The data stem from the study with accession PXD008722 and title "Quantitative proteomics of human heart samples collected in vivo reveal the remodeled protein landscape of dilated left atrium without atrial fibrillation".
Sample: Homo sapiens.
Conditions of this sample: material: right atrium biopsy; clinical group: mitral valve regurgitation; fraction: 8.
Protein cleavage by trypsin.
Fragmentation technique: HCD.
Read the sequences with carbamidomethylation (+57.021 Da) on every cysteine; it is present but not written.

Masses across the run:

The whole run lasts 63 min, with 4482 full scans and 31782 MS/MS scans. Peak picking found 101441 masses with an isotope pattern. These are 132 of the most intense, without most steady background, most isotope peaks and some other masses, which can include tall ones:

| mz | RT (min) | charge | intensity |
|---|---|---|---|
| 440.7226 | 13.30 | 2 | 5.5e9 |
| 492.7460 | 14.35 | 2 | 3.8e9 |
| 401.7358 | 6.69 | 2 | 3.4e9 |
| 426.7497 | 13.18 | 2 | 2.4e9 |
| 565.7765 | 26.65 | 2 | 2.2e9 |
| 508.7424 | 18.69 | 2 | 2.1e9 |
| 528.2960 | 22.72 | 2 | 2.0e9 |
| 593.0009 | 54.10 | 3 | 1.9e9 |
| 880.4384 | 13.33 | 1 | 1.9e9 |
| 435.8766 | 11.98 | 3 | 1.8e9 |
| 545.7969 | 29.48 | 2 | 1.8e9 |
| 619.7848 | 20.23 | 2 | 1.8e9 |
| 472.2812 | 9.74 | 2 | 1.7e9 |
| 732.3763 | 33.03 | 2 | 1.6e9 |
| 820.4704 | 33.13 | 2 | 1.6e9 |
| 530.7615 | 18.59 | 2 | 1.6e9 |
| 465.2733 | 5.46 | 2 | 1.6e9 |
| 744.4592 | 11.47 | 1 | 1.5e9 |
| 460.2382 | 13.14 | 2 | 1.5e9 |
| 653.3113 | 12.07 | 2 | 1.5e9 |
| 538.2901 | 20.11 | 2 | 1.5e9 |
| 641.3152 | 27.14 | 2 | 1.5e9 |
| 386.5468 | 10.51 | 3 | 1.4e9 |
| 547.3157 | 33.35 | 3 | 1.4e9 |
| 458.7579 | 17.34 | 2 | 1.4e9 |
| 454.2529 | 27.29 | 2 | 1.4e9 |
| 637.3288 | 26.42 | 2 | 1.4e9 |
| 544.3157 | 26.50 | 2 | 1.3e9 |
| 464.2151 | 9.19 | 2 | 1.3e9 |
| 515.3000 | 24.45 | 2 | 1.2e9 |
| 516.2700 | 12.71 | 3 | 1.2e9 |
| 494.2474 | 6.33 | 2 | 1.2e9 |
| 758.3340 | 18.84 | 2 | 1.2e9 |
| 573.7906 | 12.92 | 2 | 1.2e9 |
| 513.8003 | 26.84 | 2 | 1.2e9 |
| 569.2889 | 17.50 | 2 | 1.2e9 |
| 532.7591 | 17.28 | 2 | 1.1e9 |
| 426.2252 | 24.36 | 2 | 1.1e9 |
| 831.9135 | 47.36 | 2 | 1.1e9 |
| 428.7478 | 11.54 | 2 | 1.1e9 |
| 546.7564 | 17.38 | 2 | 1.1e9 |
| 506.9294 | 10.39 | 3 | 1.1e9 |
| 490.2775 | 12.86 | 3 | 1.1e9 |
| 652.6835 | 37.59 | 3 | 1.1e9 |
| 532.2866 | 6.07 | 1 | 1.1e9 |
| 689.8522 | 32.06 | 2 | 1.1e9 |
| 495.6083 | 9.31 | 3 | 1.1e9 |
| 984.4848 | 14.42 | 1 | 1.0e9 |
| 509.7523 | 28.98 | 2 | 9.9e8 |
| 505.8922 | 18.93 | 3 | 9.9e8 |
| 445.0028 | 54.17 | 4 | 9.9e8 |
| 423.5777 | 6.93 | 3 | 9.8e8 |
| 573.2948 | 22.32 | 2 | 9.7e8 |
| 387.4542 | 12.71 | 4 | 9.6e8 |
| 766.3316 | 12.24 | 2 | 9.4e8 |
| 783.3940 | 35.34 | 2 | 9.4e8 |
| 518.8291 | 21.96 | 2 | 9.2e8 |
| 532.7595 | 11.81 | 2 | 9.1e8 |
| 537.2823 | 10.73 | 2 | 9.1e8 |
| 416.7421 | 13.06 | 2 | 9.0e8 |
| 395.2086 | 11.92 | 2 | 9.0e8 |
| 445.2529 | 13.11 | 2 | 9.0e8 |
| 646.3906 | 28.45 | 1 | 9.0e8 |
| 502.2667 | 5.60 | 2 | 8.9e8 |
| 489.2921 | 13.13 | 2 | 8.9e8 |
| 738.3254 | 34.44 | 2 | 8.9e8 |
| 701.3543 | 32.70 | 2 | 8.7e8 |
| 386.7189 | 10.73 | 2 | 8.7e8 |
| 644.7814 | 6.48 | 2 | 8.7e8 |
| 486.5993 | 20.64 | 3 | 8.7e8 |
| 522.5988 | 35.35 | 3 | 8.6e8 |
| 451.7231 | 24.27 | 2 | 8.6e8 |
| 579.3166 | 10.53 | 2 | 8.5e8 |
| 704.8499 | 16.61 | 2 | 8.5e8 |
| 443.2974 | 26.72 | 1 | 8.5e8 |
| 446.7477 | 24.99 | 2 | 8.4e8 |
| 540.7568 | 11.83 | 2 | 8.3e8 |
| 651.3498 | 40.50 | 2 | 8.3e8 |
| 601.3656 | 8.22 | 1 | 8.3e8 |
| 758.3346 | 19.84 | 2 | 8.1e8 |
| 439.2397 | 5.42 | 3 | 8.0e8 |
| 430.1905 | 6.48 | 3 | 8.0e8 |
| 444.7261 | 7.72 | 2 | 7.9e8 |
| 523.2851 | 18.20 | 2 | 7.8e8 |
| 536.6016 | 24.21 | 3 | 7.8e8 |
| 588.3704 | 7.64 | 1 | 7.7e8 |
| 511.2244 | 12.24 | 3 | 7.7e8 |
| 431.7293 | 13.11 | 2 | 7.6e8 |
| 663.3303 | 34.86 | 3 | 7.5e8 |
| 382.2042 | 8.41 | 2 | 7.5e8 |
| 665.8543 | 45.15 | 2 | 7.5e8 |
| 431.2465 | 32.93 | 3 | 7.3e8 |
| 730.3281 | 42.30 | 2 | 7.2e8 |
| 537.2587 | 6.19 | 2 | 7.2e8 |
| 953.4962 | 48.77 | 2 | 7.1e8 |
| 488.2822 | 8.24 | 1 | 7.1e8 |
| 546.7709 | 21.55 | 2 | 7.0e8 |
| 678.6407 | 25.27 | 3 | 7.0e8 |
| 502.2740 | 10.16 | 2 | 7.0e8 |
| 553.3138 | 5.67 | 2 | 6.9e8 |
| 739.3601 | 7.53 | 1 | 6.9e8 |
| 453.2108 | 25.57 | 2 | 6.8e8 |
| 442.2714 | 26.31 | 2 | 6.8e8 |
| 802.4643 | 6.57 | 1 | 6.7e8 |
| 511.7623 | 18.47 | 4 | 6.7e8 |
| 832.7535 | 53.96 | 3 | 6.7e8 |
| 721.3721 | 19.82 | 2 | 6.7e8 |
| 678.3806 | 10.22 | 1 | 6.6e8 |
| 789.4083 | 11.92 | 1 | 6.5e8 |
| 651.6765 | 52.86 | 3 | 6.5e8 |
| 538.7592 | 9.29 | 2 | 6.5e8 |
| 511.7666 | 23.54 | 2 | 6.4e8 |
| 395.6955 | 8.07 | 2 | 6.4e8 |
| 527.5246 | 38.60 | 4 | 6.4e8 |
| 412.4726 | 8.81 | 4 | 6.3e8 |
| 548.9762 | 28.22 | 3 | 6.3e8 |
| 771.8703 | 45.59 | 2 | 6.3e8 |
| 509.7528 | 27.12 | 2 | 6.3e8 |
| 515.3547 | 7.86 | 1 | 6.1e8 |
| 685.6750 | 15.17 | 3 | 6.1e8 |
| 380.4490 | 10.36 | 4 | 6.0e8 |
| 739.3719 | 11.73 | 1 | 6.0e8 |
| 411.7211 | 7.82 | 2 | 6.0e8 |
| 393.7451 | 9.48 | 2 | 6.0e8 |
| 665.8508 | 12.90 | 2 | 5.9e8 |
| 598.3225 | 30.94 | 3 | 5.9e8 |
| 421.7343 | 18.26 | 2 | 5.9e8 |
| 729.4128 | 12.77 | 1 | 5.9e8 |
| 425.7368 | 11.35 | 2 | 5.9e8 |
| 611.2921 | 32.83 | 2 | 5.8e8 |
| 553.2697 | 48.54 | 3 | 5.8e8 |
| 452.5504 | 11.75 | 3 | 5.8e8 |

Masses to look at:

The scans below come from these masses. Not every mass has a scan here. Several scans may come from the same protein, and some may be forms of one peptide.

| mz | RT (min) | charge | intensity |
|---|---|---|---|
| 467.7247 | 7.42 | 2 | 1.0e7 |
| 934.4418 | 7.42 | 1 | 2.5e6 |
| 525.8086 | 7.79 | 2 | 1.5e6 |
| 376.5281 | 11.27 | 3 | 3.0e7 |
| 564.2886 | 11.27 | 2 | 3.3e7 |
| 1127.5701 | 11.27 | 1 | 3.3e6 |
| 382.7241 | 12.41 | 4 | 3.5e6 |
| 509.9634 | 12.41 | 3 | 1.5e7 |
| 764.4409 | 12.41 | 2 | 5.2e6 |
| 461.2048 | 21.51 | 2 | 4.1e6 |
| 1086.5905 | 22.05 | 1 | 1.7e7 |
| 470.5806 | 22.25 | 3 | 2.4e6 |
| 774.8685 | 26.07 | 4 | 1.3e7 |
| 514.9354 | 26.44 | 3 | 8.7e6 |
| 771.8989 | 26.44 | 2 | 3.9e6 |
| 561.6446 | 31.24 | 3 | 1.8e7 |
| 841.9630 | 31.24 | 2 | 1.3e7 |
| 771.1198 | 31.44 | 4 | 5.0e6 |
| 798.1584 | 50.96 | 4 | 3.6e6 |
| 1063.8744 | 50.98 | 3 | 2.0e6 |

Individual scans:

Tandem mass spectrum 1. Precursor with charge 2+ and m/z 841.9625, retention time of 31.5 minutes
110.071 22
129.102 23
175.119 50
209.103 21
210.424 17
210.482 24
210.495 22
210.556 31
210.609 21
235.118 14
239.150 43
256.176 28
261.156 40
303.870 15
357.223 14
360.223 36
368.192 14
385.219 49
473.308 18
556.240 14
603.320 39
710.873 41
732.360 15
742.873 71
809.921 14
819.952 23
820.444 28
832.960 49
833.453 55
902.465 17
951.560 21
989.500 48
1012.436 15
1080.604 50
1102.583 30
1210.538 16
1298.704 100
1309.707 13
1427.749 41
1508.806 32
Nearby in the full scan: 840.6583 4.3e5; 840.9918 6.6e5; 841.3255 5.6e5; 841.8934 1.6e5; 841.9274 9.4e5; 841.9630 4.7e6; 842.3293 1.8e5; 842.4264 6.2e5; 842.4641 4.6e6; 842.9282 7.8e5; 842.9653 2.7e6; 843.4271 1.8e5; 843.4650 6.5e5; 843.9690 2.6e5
Fragment annotation:
* 175.119 = y1
* 239.150 = b2-NH3
* 256.176 = b2
* 357.223 = a3
* 368.192 = b3-NH3
* 385.219 = b3
* 603.320 = y5
* 732.360 = y6
* 832.960 = p-H2O^2
* 833.453 = p-NH3^2
* 902.465 = y8
* 951.560 = b9
* 989.500 = y9
* 1080.604 = b10
* 1102.583 = y10
* 1298.704 = y12
* 1309.707 = b12
* 1427.749 = y13
* 1508.806 = b14
First choice: VREPVISAVEQTAQR
Confidence: 0.99
Not ruled out: nothing close

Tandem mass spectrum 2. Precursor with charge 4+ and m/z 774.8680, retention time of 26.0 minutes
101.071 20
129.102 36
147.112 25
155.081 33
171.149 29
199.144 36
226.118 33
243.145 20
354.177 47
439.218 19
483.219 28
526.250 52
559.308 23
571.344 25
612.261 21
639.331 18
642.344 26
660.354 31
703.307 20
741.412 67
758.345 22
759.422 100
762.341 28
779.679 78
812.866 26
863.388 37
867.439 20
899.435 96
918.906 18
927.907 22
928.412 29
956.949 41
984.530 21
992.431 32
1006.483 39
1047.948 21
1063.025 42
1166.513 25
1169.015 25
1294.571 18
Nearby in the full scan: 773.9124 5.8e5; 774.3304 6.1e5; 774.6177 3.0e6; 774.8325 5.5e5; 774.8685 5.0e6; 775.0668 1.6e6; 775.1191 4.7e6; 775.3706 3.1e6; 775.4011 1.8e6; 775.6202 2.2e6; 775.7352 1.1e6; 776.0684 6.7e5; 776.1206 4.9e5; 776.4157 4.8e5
Fragment annotation:
* 101.071 = immonium Q
* 129.102 = y1-H2O
* 147.112 = y1
* 155.081 = internal PG
* 226.118 = internal PGA
* 354.177 = internal PGAQ
* 439.218 = y3
* 483.219 = internal PGAQE
* 526.250 = y4
* 559.308 = b5
* 612.261 = internal PGAQEE
* 639.331 = y5
* 642.344 = b6-H2O
* 660.354 = b6
* 703.307 = y11-NH3^2
* 741.412 = b7-H2O
* 759.422 = b7
* 762.341 = y12^2
* 779.679 = y20^3
* 812.866 = y13^2
* 863.388 = y14^2
* 918.906 = y15-H2O^2
* 927.907 = y15^2
* 928.412 = y15^2 isotope
* 956.949 = b18-NH3^2
* 984.530 = b10
* 992.431 = y16^2
* 1047.948 = y17-NH3^2
* 1166.513 = y9
* 1169.015 = y20^2
* 1294.571 = y10
First choice: STKLETVPGAQEETTTQQDQM[+15.9949]HLSYEK selected as M+1
Confidence: 0.95
Not ruled out: nothing close

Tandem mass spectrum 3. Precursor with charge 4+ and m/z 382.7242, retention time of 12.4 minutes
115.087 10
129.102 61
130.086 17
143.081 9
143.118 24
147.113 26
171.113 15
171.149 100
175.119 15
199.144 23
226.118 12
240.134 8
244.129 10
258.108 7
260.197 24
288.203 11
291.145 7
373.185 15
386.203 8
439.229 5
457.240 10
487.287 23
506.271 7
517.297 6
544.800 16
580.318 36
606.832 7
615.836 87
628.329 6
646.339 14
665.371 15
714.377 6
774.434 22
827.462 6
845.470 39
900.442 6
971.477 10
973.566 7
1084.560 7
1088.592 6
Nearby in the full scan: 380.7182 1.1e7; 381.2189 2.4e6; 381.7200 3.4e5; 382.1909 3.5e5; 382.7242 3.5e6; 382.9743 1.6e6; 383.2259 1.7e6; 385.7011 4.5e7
Fragment annotation:
* 115.087 = internal AA-CO
* 129.102 = y1-H2O
* 130.086 = y1-NH3
* 143.081 = internal AA
* 143.118 = internal VA-CO
* 147.113 = y1
* 171.113 = internal VA
* 171.149 = a2
* 199.144 = b2
* 244.129 = internal DK
* 258.108 = internal EQ
* 260.197 = y2
* 386.203 = internal KEQ
* 457.240 = internal AKEQ
* 487.287 = y8^2
* 517.297 = y4
* 544.800 = y9^2
* 580.318 = y10^2
* 606.832 = y11-H2O^2
* 615.836 = y11^2
* 628.329 = y5-H2O
* 646.339 = y5
* 665.371 = y12^2
* 774.434 = y6
* 827.462 = y7-H2O
* 845.470 = y7
* 973.566 = y8
* 1088.592 = y9
First choice: VVVAADKAKEQELK
Confidence: 0.99
Not ruled out: nothing close

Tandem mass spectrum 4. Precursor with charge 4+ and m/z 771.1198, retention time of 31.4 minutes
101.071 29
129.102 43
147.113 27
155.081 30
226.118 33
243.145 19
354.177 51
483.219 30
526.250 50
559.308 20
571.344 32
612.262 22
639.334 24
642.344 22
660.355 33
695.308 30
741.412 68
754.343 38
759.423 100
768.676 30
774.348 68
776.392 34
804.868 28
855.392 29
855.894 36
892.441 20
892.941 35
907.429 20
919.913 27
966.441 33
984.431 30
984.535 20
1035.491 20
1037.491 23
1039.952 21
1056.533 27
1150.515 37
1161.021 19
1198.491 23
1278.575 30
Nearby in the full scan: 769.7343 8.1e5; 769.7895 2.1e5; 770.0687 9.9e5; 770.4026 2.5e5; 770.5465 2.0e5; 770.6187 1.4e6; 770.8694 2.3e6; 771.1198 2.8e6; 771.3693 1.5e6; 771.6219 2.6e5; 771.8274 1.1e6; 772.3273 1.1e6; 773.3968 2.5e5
Fragment annotation:
* 101.071 = immonium Q
* 129.102 = y1-H2O
* 147.113 = y1
* 155.081 = internal PG
* 226.118 = internal PGA
* 354.177 = internal PGAQ
* 483.219 = internal PGAQE
* 526.250 = y4
* 559.308 = b5
* 612.262 = internal PGAQEE
* 639.334 = y5
* 642.344 = b6-H2O
* 660.355 = b6
* 695.308 = y11-NH3^2
* 741.412 = b7-H2O
* 754.343 = y12^2
* 759.423 = b7
* 774.348 = y20^3
* 776.392 = y6
* 804.868 = y13^2
* 855.392 = y14^2
* 855.894 = y14^2 isotope
* 892.441 = b17-H2O^2
* 892.941 = b17-H2O^2 isotope
* 907.429 = y7
* 919.913 = y15^2
* 984.431 = y16^2
* 984.535 = b10
* 1035.491 = y8
* 1039.952 = y17-NH3^2
* 1150.515 = y9
* 1161.021 = y20^2
* 1278.575 = y10
First choice: STKLETVPGAQEETTTQQDQMHLSYEK selected as M+2
Confidence: 0.99
Not ruled out: nothing close

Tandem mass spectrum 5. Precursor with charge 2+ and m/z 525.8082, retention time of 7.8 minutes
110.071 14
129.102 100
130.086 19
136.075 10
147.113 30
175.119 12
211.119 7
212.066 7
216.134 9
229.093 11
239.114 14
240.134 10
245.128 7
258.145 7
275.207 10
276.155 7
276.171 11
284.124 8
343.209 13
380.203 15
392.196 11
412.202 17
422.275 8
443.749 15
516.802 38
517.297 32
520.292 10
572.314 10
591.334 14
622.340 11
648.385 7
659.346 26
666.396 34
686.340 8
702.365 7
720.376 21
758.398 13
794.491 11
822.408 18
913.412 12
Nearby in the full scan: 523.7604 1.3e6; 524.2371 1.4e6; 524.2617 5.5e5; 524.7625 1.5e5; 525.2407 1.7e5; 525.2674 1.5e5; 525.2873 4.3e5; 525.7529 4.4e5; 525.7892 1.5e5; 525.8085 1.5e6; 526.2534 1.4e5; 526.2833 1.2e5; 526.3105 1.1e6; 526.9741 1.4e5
Fragment annotation:
* 129.102 = y1-H2O
* 130.086 = y1-NH3
* 147.113 = y1
* 239.114 = b2-H2O
* 275.207 = y2
* 392.196 = internal PFF
* 422.275 = y3
* 443.749 = b7-H2O^2
* 516.802 = p-H2O^2
* 517.297 = p-NH3^2
* 520.292 = internal KPFF
* 666.396 = y5
* 758.398 = b6-H2O
* 794.491 = y6
First choice: QQKPFFKK
Confidence: 0.99
Not ruled out: nothing close

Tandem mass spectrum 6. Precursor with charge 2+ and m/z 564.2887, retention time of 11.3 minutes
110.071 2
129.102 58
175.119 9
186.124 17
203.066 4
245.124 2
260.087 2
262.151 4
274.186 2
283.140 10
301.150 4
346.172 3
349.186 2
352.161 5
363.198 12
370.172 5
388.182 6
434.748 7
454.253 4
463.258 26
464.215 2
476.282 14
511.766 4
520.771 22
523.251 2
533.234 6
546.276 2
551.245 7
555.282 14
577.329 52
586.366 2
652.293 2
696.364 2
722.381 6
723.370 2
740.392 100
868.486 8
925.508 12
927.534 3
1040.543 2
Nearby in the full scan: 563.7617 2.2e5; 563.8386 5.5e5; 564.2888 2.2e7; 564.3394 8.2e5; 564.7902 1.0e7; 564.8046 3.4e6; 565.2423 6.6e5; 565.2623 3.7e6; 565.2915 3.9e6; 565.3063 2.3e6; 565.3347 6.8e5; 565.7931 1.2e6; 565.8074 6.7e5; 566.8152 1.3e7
Fragment annotation:
* 175.119 = y1
* 186.124 = internal GK
* 203.066 = b2
* 245.124 = y2-NH3
* 260.087 = b3
* 262.151 = y2
* 301.150 = internal N[+0.9840]GK
* 346.172 = y3-NH3
* 349.186 = internal GKY
* 363.198 = y3
* 370.172 = b4-H2O
* 388.182 = b4
* 434.748 = y7^2
* 454.253 = y8-H2O^2
* 463.258 = y8^2
* 464.215 = internal N[+0.9840]GKY
* 476.282 = y4
* 511.766 = y9-H2O^2
* 520.771 = y9^2
* 523.251 = a5
* 533.234 = b5-H2O
* 551.245 = b5
* 555.282 = p-H2O^2
* 577.329 = y5
* 652.293 = b6
* 722.381 = y6-H2O
* 723.370 = y6-NH3
* 740.392 = y6
* 868.486 = y7
* 925.508 = y8
* 1040.543 = y9
First choice: SN[+0.9840]GKYTITSR
Confidence: 0.99
Not ruled out: nothing close

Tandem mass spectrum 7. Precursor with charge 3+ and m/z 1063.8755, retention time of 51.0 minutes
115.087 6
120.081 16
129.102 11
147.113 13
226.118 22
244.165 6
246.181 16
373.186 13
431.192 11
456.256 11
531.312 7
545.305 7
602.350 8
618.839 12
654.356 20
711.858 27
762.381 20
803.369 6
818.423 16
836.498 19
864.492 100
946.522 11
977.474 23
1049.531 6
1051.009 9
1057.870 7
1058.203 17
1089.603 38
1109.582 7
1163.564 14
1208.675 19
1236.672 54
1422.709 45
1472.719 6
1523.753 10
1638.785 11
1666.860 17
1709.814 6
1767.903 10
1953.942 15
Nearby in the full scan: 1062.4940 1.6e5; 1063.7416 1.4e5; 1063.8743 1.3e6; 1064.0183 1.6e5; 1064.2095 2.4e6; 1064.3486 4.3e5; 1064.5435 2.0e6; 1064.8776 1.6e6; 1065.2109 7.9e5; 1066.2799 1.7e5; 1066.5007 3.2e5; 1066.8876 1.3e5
Fragment annotation:
* 120.081 = b2-NH3^2
* 129.102 = y1-H2O
* 147.113 = y1
* 226.118 = internal PQ
* 246.181 = y2
* 373.186 = internal PQF
* 431.192 = internal PFAD
* 456.256 = b4
* 531.312 = y5
* 545.305 = b10^2
* 602.350 = y6
* 618.839 = b11^2
* 654.356 = b6
* 711.858 = y13^2
* 762.381 = y14^2
* 818.423 = y8
* 836.498 = a8
* 864.492 = b8
* 946.522 = y9
* 977.474 = y18^2
* 1051.009 = y19^2
* 1057.870 = p-H2O^3
* 1058.203 = p-NH3^3
* 1089.603 = b10
* 1109.582 = y10
* 1163.564 = y21^2
* 1208.675 = a11
* 1236.672 = b11
* 1422.709 = y13
* 1472.719 = b27^2
* 1523.753 = y14
* 1638.785 = y15
* 1666.860 = b15
* 1709.814 = y16
* 1767.903 = b16
* 1953.942 = y18
First choice: VRAEPTPLPQFPFADTPDTYKSEAGVEVK
Confidence: 0.99
Not ruled out: nothing close

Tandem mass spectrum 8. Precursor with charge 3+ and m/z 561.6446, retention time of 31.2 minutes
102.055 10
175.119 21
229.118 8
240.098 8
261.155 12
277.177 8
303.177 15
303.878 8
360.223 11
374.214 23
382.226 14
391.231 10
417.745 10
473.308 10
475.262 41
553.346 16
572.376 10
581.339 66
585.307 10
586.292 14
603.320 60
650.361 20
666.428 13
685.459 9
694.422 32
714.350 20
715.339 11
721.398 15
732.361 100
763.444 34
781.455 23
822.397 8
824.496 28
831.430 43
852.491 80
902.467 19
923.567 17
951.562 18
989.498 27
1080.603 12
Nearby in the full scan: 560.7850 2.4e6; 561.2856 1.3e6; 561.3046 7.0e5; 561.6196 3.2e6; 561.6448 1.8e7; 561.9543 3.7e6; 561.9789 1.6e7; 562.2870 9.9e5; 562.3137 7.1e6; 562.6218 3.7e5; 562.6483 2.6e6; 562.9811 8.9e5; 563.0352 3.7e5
The same neutral mass as scan 1, in a different charge state and at about the same time. Shared peaks include that scan's b9, b10, y1, y5, y6, y8 and y9.
Fragment annotation:
* 102.055 = immonium E
* 175.119 = y1
* 229.118 = internal VE
* 303.177 = y2
* 374.214 = y3
* 382.226 = b7-H2O^2
* 391.231 = b7^2
* 417.745 = b8-H2O^2
* 475.262 = y4
* 553.346 = a5
* 581.339 = b5
* 585.307 = y5-H2O
* 586.292 = y5-NH3
* 603.320 = y5
* 666.428 = a6
* 694.422 = b6
* 714.350 = y6-H2O
* 715.339 = y6-NH3
* 732.361 = y6
* 763.444 = b7-H2O
* 781.455 = b7
* 824.496 = a8
* 831.430 = y7
* 852.491 = b8
* 902.467 = y8
* 923.567 = a9
* 951.562 = b9
* 989.498 = y9
* 1080.603 = b10
First choice: VREPVISAVEQTAQR
Confidence: 0.99
Not ruled out: nothing close
Probable second peptide in the scan: TPHAEDM[+15.9949]AELVIVGGK (3+), giving y3 261.155, y4 360.223, y5 473.308, y6 572.376, y7 685.459

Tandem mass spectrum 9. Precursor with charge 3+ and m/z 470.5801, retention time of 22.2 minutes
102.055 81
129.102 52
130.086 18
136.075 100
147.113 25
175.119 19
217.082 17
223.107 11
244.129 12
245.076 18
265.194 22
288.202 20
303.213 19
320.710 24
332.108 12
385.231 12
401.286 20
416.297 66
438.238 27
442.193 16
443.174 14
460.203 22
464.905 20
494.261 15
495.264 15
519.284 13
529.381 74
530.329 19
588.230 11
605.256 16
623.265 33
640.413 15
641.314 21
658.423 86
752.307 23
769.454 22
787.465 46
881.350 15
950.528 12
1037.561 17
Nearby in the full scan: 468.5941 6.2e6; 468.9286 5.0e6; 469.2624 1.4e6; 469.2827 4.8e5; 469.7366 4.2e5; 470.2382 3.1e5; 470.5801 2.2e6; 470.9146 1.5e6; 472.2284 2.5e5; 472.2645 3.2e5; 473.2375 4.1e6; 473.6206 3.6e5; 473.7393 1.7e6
Fragment annotation:
* 102.055 = immonium E
* 129.102 = y1-H2O
* 130.086 = y1-NH3
* 136.075 = immonium Y
* 147.113 = y1
* 217.082 = internal ES
* 244.129 = b2
* 245.076 = internal DE
* 265.194 = y4^2
* 303.213 = y2
* 320.710 = y5-H2O^2
* 332.108 = internal DES
* 385.231 = y6-H2O^2
* 416.297 = y3
* 442.193 = b4-H2O
* 443.174 = b4-NH3
* 460.203 = b4
* 464.905 = p-NH3^3
* 519.284 = y8^2
* 529.381 = y4
* 605.256 = b5-H2O
* 623.265 = b5
* 640.413 = y5-H2O
* 641.314 = y10^2
* 658.423 = y5
* 752.307 = b6
* 769.454 = y6-H2O
* 787.465 = y6
* 881.350 = b7
* 950.528 = y7
* 1037.561 = y8
First choice: KDESYEELLRK
Confidence: 0.99
Not ruled out: nothing close

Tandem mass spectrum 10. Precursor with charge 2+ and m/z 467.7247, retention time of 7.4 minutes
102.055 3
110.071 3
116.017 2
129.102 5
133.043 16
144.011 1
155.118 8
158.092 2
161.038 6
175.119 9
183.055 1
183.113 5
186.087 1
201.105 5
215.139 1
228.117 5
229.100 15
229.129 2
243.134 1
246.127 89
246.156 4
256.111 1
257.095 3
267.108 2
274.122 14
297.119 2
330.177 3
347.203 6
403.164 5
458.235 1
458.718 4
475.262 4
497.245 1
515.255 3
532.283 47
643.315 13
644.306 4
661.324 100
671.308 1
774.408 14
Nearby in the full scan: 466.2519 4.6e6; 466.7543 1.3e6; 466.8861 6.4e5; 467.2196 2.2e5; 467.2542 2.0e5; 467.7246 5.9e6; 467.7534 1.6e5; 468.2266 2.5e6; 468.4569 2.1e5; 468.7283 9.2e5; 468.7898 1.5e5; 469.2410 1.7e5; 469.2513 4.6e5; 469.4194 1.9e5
Fragment annotation:
* 102.055 = immonium E
* 133.043 = a1
* 158.092 = y1-NH3
* 175.119 = y1
* 186.087 = internal GQ
* 215.139 = internal LE-CO
* 229.129 = y2-NH3
* 243.134 = internal LE
* 246.127 = a2
* 246.156 = y2
* 256.111 = b2-H2O
* 274.122 = b2
* 330.177 = y3-NH3
* 347.203 = y3
* 403.164 = b3
* 458.235 = y4-NH3
* 458.718 = p-H2O^2
* 475.262 = y4
* 515.255 = y5-NH3
* 532.283 = y5
* 643.315 = y6-H2O
* 661.324 = y6
* 774.408 = y7
First choice: CLEGQTAR
Confidence: 0.99
Not ruled out: nothing close

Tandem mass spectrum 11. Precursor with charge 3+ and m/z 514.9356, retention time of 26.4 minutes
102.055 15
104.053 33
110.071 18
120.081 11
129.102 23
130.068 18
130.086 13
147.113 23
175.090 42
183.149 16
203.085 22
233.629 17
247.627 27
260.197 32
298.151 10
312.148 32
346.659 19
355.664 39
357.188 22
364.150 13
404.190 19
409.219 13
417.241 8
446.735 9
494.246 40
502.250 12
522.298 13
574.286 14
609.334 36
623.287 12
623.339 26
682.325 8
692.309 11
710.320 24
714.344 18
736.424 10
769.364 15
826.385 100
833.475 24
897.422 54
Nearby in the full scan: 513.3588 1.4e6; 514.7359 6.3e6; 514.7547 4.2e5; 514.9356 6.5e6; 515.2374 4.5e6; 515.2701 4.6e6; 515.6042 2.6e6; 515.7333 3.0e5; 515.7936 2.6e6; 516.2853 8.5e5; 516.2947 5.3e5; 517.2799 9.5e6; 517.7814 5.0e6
Fragment annotation:
* 102.055 = immonium E
* 110.071 = immonium H
* 120.081 = immonium F
* 129.102 = y1-H2O
* 130.086 = y1-NH3
* 147.113 = y1
* 247.627 = b4^2
* 260.197 = y2
* 312.148 = b5^2
* 346.659 = b6-H2O^2
* 355.664 = b6^2
* 357.188 = b3
* 364.150 = internal TFD
* 404.190 = b7^2
* 417.241 = y7^2
* 494.246 = b4
* 502.250 = b9-H2O^2
* 574.286 = internal PITFD
* 623.287 = b5
* 623.339 = y5
* 682.325 = a6
* 692.309 = b6-H2O
* 710.320 = b6
* 736.424 = y6
* 833.475 = y7
First choice: RAEHESPITFDLK
Confidence: 0.99
Not ruled out: nothing close

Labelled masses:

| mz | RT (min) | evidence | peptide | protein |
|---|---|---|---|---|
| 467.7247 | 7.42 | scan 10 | CLEGQTAR | TTN |
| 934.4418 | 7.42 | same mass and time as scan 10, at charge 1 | CLEGQTAR | TTN |
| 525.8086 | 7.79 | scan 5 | QQKPFFKK | TTN |
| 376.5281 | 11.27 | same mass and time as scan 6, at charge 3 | SN[+0.9840]GKYTITSR | TTN |
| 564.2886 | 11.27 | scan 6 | SN[+0.9840]GKYTITSR | TTN |
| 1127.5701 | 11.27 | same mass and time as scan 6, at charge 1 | SN[+0.9840]GKYTITSR | TTN |
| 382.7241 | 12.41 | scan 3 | VVVAADKAKEQELK | TTN |
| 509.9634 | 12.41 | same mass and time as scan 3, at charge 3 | VVVAADKAKEQELK | TTN |
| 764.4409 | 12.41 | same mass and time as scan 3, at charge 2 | VVVAADKAKEQELK | TTN |
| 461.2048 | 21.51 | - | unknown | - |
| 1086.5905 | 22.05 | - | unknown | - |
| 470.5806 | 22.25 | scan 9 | KDESYEELLRK | TTN |
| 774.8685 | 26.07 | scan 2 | STKLETVPGAQEETTTQQDQM[+15.9949]HLSYEK selected as M+1 | TTN |
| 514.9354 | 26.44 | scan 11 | RAEHESPITFDLK | a variant or close relative of TTN |
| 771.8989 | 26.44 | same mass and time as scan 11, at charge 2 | RAEHESPITFDLK | a variant or close relative of TTN |
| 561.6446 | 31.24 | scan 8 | VREPVISAVEQTAQR | TTN |
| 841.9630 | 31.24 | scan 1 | VREPVISAVEQTAQR | TTN |
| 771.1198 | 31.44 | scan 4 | STKLETVPGAQEETTTQQDQMHLSYEK selected as M+2 | TTN |
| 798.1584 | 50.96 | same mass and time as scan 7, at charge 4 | VRAEPTPLPQFPFADTPDTYKSEAGVEVK | TTN |
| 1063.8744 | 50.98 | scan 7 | VRAEPTPLPQFPFADTPDTYKSEAGVEVK | TTN |

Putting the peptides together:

- Scans 1, 2, 3, 4, 5, 6, 7, 8, 9, 10 and 11: 9 peptides of Titin (TTN, Q8WZ42) or of its close relatives.